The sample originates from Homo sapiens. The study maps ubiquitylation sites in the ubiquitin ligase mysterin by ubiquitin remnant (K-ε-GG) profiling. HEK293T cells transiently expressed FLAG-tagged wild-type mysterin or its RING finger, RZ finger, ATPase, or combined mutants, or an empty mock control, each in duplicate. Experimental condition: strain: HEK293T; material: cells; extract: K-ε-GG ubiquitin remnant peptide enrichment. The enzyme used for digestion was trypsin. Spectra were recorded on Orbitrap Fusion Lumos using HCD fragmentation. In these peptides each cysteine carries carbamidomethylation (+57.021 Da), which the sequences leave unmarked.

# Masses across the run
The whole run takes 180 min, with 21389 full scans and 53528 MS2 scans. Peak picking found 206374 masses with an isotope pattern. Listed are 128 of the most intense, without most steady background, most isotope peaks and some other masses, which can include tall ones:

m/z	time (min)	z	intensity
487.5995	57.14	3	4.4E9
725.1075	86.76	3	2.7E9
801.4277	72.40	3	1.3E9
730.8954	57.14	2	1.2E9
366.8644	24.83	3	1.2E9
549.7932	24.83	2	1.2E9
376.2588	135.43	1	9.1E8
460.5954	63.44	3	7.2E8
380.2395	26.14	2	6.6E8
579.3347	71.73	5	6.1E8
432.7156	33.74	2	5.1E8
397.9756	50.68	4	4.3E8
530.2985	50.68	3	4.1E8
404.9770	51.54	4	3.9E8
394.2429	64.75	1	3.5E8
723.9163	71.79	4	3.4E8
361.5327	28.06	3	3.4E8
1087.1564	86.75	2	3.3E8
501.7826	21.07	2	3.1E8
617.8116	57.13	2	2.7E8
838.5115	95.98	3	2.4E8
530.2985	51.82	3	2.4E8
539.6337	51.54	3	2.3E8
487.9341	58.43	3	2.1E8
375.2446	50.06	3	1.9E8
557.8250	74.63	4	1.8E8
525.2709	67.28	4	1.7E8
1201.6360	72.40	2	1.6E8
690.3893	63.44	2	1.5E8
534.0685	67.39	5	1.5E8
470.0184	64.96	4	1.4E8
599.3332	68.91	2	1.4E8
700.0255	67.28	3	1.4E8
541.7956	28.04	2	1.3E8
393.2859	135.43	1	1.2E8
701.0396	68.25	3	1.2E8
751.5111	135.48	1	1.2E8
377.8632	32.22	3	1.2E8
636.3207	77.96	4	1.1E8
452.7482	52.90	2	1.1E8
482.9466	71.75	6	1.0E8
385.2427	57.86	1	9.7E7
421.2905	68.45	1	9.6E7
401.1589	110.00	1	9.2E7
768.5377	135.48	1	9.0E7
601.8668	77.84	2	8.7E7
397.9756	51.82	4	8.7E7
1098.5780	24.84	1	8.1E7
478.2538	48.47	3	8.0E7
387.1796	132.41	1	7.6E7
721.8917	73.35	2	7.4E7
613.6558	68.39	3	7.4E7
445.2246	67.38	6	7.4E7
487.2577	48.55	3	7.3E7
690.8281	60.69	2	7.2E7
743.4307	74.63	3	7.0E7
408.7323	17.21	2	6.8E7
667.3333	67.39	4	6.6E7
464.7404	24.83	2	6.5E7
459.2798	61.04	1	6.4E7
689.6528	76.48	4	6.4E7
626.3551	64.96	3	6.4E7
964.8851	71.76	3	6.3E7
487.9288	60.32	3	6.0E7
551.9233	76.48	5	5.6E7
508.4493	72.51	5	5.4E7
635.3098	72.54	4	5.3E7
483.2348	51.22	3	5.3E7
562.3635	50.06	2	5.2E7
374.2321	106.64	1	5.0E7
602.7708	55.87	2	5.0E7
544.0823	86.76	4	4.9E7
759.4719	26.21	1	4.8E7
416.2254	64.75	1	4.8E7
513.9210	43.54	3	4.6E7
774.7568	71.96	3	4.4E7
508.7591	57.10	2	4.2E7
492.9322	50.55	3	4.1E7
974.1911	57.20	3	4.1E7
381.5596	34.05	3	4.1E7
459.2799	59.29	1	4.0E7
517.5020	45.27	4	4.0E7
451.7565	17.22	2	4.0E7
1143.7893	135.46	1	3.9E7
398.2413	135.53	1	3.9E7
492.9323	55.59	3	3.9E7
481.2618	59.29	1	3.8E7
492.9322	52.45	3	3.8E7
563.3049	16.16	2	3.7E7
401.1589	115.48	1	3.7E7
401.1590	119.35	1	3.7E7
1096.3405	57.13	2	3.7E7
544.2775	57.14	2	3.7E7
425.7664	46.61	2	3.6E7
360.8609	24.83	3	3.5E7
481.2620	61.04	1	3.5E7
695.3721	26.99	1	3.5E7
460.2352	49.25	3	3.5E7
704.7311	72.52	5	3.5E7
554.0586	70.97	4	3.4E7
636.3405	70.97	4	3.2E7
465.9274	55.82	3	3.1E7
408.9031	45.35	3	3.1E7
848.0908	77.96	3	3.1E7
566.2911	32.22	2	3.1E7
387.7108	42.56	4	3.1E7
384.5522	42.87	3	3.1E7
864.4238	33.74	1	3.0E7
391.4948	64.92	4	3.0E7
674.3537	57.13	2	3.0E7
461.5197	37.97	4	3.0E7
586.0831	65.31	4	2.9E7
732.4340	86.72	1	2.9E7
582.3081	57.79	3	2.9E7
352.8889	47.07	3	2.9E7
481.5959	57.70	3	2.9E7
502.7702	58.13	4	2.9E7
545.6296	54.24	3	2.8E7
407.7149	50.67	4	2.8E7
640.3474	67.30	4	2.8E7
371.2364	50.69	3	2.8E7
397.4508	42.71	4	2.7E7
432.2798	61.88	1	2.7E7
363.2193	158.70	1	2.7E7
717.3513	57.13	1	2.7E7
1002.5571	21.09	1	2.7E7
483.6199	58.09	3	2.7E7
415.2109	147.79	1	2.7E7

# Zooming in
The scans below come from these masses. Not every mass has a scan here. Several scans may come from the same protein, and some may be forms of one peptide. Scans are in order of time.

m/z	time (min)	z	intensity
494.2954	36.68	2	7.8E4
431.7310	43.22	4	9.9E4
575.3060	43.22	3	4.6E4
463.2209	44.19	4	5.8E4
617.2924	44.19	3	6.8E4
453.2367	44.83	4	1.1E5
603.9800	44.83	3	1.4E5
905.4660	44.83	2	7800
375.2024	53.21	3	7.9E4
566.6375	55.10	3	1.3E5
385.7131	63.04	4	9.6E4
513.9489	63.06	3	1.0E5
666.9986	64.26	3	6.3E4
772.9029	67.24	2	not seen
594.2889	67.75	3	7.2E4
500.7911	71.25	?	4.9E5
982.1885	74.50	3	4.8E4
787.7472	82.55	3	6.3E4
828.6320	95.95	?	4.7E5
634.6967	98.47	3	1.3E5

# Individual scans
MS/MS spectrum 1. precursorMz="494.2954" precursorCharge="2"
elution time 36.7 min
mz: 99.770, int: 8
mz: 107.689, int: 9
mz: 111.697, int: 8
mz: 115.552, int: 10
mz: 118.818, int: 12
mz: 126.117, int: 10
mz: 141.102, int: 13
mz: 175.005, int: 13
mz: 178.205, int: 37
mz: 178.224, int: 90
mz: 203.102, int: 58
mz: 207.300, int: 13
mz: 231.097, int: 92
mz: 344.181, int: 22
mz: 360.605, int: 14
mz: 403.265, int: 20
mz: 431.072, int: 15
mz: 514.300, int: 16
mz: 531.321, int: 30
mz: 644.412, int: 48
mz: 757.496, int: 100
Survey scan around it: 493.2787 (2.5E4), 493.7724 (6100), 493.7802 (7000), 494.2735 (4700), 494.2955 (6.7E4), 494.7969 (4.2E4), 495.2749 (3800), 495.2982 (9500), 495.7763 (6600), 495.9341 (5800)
Hits:
* TELLAGQKK (prob. 95%)
From: Protein YIPF1 (YIPF1, Q9Y548)
Assignments: 203.102 a2, 231.097 b2, 344.181 b3, 403.265 y3, 514.300 y5-NH3, 531.321 y5, 644.412 y6, 757.496 y7

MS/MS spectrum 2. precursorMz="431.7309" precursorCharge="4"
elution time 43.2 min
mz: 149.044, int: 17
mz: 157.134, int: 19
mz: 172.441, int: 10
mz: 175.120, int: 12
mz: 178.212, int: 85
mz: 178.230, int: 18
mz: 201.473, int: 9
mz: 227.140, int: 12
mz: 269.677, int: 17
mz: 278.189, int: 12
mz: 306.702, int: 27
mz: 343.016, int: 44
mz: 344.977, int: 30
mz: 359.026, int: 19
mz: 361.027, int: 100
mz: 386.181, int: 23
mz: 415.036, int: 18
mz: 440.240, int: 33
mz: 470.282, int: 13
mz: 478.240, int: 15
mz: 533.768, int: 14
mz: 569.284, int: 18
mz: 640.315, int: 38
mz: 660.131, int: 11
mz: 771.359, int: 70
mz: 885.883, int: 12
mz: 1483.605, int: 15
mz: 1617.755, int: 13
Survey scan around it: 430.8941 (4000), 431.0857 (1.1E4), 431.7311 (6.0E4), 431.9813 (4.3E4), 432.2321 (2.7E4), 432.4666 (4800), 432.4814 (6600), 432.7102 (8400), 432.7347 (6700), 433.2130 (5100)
Hits:
* RK[+114.0429]QLEALMAEHQR (prob. 99%)
From: Pericentriolar material 1 protein (PCM1, Q15154)
Assignments: 175.120 y1, 386.181 y6^2, 440.240 y3, 478.240 y8^2, 533.768 y9-H2O^2, 569.284 y4, 640.315 y5, 771.359 y6

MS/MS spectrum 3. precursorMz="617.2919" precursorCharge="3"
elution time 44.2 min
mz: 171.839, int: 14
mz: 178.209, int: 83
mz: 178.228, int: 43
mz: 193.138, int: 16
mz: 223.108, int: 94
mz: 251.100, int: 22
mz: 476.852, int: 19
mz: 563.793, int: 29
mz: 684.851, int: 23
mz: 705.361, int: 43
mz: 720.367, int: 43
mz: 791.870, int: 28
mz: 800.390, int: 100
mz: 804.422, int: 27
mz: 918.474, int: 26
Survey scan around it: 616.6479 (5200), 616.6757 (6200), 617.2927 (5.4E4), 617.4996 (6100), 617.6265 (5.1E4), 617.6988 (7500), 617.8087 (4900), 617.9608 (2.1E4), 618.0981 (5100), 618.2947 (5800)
Hits:
* SYCAEIAHNVSSK[+114.0429]NR (prob. 99%)
From: Large ribosomal subunit protein eL32 (RPL32, P62910)
Assignments: 223.108 a2, 251.100 b2, 563.793 y9^2, 684.851 y11^2, 705.361 y5, 720.367 y12^2, 791.870 y13-NH3^2, 800.390 y13^2, 804.422 y6, 918.474 y7

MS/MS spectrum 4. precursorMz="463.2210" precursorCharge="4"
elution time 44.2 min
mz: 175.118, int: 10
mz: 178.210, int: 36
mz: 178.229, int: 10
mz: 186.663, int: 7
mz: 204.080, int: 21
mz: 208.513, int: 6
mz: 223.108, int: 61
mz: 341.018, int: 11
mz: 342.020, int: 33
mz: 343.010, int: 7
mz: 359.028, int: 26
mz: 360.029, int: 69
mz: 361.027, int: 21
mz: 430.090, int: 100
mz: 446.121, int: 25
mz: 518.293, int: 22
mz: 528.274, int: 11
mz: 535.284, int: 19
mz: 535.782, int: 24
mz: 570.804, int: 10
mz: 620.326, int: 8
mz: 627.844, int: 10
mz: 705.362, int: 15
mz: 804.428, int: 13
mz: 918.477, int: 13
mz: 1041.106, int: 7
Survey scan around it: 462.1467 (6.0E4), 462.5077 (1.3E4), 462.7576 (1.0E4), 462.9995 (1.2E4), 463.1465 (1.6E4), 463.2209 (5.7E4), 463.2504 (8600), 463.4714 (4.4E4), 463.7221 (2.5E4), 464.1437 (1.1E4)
The same neutral mass as scan 3, in a different charge state and at about the same time. Recurring here: that scan's y5, y6 and y7.
Hits:
* SYCAEIAHNVSSK[+114.0429]NR (prob. 90%)
From: Large ribosomal subunit protein eL32 (RPL32, P62910)
Assignments: 175.118 y1, 223.108 a2, 528.274 y8^2, 620.326 y10^2, 705.362 y5, 804.428 y6, 918.477 y7

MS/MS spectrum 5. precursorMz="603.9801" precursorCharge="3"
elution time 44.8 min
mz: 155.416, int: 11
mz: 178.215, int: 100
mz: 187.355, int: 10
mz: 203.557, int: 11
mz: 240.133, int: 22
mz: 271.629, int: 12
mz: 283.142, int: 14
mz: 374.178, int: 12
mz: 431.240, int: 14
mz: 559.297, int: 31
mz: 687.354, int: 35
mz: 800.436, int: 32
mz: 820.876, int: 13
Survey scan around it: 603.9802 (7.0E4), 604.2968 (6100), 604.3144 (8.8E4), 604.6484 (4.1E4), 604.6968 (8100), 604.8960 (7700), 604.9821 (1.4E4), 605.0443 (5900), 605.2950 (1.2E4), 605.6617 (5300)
Hits:
* EKFYEAK[+114.0429]LQQQQR (prob. 85%)
* EK[+114.0429]FYEAKLQQQQR (prob. 5%)
The site of the modification is ambiguous.
From: Pericentriolar material 1 protein (PCM1, Q15154)
Assignments (top candidate): 240.133 b2-H2O, 431.240 y3, 559.297 y4, 687.354 y5, 800.436 y6

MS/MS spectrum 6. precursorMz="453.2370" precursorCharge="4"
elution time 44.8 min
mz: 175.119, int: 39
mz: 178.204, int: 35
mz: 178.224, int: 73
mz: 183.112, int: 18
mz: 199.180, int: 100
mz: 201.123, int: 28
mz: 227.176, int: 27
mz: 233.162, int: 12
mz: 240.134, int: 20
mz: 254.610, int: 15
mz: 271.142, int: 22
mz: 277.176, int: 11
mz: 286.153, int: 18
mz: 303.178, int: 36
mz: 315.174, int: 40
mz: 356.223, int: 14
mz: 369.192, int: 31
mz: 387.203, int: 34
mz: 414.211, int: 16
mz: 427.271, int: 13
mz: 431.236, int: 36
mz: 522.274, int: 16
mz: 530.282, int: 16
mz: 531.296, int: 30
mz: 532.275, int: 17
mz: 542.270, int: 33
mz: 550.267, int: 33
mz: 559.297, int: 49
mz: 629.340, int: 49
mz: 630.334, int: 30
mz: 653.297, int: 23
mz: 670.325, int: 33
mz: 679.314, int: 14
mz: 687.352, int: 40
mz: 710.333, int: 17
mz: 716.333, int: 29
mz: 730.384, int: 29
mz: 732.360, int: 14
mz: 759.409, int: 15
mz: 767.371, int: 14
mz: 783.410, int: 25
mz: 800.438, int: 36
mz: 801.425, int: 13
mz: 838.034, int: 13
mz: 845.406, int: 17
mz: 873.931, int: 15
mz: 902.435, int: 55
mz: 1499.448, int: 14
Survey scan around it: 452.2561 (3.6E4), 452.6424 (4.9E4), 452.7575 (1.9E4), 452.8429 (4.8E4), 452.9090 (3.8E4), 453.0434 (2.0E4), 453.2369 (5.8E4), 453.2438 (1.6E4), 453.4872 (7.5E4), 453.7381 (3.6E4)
Same neutral mass as scan 5, in a different charge state and at about the same time. Shared peaks include scan 5's y3, y4, y5 and y6.
Hits:
* EKFYEAK[+114.0429]LQQQQR (prob. 99%)
From: Pericentriolar material 1 protein (PCM1, Q15154)
Assignments: 175.119 y1, 240.134 b2-H2O, 286.153 y2-NH3, 303.178 y2, 387.203 b3-H2O, 414.211 y3-NH3, 431.236 y3, 542.270 y4-NH3, 550.267 b4-H2O, 559.297 y4, 670.325 y5-NH3, 679.314 b5-H2O, 687.352 y5, 783.410 y6-NH3, 800.438 y6

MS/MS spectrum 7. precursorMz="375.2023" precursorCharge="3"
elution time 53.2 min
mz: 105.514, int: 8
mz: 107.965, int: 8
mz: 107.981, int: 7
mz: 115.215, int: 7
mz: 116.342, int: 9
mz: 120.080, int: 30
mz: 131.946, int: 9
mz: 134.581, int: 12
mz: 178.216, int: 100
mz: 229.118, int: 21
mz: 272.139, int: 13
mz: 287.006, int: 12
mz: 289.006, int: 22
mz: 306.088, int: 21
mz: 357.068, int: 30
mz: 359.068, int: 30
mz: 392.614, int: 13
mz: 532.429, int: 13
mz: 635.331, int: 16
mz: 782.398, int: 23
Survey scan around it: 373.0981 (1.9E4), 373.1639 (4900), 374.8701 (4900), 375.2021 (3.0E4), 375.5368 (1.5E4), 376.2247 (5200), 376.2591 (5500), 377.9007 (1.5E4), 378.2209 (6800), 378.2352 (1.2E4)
Hits:
* VELFSK[+114.0429]MR (prob. 90%)
From: Pericentriolar material 1 protein (PCM1, Q15154)
Assignments: 120.080 imm(F), 229.118 b2, 635.331 y4, 782.398 y5

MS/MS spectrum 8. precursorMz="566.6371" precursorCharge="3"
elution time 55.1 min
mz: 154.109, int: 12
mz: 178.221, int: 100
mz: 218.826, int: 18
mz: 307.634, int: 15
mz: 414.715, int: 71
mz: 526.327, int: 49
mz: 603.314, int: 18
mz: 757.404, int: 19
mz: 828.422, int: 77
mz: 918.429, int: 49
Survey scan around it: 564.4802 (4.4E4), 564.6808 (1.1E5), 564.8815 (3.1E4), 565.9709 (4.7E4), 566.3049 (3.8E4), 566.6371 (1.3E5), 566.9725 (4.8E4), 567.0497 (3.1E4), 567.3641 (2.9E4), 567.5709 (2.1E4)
Hits:
* WK[+114.0429]QLSLPQQEAQK (prob. 90%)
From: AP-2 complex subunit alpha-1 (AP2A1, O95782)
Assignments: 414.715 y7^2, 603.314 y5, 757.404 b5, 828.422 y7

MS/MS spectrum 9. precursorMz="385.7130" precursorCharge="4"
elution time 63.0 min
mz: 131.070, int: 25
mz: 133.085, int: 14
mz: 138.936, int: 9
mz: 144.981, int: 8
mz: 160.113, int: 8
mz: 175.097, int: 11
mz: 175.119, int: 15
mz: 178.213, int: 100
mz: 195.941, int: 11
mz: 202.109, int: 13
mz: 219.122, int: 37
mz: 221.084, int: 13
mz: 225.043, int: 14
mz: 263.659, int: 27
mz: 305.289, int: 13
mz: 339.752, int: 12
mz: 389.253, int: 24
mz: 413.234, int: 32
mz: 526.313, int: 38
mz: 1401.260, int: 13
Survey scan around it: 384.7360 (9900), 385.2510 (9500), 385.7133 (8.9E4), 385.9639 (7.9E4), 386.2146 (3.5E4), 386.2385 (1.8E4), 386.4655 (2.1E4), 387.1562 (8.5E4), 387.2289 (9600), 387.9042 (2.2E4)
Hits:
* MDK[+114.0429]LLGELHTLR (prob. 90%)
From: Pericentriolar material 1 protein (PCM1, Q15154)
Assignments: 175.119 y1, 263.659 y4^2, 389.253 y3, 413.234 y7^2, 526.313 y4

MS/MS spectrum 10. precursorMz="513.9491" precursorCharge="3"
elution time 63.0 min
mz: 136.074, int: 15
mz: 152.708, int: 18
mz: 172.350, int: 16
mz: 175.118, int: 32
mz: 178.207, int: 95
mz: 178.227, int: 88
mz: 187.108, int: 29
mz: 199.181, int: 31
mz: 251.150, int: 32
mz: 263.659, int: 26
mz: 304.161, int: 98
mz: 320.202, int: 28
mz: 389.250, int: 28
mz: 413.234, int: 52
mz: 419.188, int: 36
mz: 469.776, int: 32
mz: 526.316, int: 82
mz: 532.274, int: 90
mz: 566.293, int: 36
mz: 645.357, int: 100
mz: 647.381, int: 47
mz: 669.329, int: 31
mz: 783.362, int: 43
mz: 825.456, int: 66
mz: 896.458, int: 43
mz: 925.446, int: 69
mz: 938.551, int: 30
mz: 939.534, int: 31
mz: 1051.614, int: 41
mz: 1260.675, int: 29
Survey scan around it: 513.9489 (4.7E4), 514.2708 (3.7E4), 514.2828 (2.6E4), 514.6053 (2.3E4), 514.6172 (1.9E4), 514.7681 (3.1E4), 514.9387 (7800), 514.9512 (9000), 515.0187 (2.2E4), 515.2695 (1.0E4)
The same neutral mass as scan 9, in a different charge state and at about the same time. Recurring here: scan 9's y1, y3, y4, y4^2 and y7^2.
Hits:
* MDK[+114.0429]LLGELHTLR (prob. 99%)
From: Pericentriolar material 1 protein (PCM1, Q15154)
Assignments: 175.118 y1, 263.659 y4^2, 320.202 y5^2, 389.250 y3, 413.234 y7^2, 469.776 y8^2, 526.316 y4, 647.381 y10^2, 825.456 y7, 938.551 y8, 1051.614 y9

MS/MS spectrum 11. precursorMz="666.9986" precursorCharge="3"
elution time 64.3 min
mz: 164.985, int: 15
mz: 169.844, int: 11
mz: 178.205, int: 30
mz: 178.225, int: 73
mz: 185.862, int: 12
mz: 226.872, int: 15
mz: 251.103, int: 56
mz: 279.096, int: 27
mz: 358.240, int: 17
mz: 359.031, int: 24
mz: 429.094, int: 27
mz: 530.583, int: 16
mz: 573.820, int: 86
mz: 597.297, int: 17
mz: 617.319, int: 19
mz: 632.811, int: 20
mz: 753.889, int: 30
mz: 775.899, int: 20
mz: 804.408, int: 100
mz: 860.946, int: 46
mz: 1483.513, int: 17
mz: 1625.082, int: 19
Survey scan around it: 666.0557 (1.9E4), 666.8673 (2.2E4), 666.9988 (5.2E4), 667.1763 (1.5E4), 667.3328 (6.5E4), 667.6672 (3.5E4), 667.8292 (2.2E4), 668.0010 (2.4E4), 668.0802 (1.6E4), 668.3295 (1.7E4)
Hits:
* DYITK[+114.0429]ASSMREDLVEK (prob. 90%)
From: Pericentriolar material 1 protein (PCM1, Q15154)
Assignments: 251.103 a2, 279.096 b2, 597.297 y10^2, 632.811 y11^2, 753.889 y12^2, 804.408 y13^2, 860.946 y14^2

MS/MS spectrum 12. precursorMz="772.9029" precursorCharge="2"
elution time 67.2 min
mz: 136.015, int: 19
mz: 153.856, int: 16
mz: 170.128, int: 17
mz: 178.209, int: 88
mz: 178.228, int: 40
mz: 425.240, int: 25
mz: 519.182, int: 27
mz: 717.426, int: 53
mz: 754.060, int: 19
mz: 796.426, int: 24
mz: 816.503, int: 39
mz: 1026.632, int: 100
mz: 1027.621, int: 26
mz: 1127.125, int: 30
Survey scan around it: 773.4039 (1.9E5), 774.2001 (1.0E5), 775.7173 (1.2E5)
Hits:
* [+42.0106]-MEDTPLVISK[+114.0429]QK (prob. 65%)
* [+42.0106]-MEDTPLVISKQK[+114.0429] (prob. 25%)
The site of the modification is ambiguous.
From: Proteasome assembly chaperone 3 (PSMG3, Q9BT73)
Assignments (top candidate): 519.182 b4, 717.426 y5, 816.503 y6, 1026.632 y8

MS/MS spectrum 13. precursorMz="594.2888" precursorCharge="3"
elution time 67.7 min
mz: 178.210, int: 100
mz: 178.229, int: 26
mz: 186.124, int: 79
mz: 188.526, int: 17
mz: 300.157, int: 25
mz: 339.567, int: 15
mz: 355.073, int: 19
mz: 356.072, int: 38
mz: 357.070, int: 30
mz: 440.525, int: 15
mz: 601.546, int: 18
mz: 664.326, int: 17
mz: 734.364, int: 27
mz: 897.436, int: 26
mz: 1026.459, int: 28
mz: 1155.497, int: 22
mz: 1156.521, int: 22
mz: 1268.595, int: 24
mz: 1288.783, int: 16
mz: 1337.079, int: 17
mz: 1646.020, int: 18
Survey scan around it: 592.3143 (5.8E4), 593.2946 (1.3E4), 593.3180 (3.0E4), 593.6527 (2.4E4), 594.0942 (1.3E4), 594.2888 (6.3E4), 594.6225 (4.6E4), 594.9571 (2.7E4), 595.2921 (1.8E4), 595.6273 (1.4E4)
Hits:
* NVDAILEEYANCK[+114.0429]K (prob. 80%)
* NVDAILEEYANCKK[+114.0429] (prob. 10%)
The site of the modification is ambiguous.
From: Mortality factor 4-like protein 2 (MORF4L2, Q15014)
Assignments (top candidate): 186.124 a2, 300.157 int. DAI, 734.364 y5, 897.436 y6, 1026.459 y7, 1155.497 y8, 1268.595 y9

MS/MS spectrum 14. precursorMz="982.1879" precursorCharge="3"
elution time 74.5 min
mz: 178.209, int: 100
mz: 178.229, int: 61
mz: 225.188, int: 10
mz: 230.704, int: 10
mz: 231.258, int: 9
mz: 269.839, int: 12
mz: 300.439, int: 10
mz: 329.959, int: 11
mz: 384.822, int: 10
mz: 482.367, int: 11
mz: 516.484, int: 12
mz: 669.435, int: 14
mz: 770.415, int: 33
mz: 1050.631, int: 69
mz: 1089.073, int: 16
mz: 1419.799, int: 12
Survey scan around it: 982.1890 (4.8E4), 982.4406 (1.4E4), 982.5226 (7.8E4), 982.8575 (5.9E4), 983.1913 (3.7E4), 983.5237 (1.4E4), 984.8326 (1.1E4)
Hits:
* LK[+114.0429]GSGGGVPGGSETGGLGGPGTPGGGLPQLALK (prob. 60%)
From: Peroxisomal membrane protein 11B (PEX11B, O96011), if the peptide is right
Assignments: 669.435 y6, 770.415 b8, 1050.631 y11, 1419.799 y16

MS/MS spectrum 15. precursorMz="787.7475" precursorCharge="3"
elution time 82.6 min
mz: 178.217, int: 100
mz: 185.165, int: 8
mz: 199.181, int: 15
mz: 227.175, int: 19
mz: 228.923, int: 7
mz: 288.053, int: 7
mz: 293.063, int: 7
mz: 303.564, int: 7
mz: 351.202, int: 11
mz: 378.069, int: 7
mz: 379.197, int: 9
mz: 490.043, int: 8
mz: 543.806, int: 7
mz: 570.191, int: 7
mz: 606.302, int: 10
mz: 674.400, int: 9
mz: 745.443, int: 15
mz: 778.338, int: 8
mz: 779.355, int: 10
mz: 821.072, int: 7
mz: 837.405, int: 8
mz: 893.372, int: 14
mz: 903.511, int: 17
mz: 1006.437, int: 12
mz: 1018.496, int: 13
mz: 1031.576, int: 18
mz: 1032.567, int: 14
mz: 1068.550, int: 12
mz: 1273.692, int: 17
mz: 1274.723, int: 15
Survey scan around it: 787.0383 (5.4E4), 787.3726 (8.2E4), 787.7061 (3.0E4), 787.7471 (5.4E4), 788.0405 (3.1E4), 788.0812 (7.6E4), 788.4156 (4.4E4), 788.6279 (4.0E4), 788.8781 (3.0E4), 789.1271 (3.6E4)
Hits:
* ILVAGDSMDSVK[+114.0429]QSAALCLLR (prob. 90%)
From: AP-2 complex subunit alpha-1 (AP2A1, O95782)
Assignments: 199.181 a2, 227.175 b2, 674.400 y5, 745.443 y6, 903.511 y8, 1018.496 y18^2, 1031.576 y9, 1273.692 y10

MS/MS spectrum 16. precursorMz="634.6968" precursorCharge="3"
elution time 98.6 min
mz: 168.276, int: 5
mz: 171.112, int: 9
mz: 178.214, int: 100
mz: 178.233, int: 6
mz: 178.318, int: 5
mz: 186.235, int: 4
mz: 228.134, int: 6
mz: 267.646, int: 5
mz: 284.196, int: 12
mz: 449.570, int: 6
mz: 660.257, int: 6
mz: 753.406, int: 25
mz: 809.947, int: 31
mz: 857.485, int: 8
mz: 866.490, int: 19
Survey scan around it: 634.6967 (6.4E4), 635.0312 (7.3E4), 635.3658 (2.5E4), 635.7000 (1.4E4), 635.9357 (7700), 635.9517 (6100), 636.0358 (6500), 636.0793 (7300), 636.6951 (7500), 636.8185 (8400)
Hits:
* GLLINFIHHNWPSLLK (prob. 90%)
From: DNA topoisomerase 2-beta (TOP2B, Q02880)
Assignments: 171.112 b2, 228.134 int. IN, 284.196 b3, 753.406 y12^2, 809.947 y13^2, 857.485 y7, 866.490 y14^2

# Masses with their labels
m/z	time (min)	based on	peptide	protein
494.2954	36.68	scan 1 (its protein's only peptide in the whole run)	TELLAGQKK	YIPF1 (rests on one peptide)
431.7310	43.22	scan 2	RK[+114.0429]QLEALMAEHQR	PCM1
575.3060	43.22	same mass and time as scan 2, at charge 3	RK[+114.0429]QLEALMAEHQR	PCM1
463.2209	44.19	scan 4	SYCAEIAHNVSSK[+114.0429]NR	RPL32
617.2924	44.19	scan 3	SYCAEIAHNVSSK[+114.0429]NR	RPL32
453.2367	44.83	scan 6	EKFYEAK[+114.0429]LQQQQR	PCM1
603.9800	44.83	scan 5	EKFYEAK[+114.0429]LQQQQR (site uncertain)	PCM1
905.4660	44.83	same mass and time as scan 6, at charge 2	EKFYEAK[+114.0429]LQQQQR	PCM1
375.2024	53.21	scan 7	VELFSK[+114.0429]MR	PCM1
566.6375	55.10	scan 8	WK[+114.0429]QLSLPQQEAQK	AP2A1
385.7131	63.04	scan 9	MDK[+114.0429]LLGELHTLR	PCM1
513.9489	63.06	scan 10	MDK[+114.0429]LLGELHTLR	PCM1
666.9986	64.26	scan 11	DYITK[+114.0429]ASSMREDLVEK	PCM1
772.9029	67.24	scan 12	[+42.0106]-MEDTPLVISK[+114.0429]QK (site uncertain)	PSMG3
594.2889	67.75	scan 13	NVDAILEEYANCK[+114.0429]K (site uncertain)	MORF4L2
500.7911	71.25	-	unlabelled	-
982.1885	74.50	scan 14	LK[+114.0429]GSGGGVPGGSETGGLGGPGTPGGGLPQLALK (uncertain)	PEX11B, if the peptide is right
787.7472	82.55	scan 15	ILVAGDSMDSVK[+114.0429]QSAALCLLR	AP2A1
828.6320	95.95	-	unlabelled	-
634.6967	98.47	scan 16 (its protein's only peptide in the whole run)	GLLINFIHHNWPSLLK	TOP2B (rests on one peptide)

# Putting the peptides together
- Scans 2, 5, 6, 7, 9, 10 and 11: 5 peptides of Pericentriolar material 1 protein (PCM1, Q15154). These scans cover residues 214-229, 394-401, 410-421, 732-744 and 840-852 of its 2024 residues.
- Scans 8 and 15: 2 peptides of AP-2 complex subunit alpha-1 (AP2A1, O95782). These scans cover residues 154-174 and 879-891 of its 977 residues.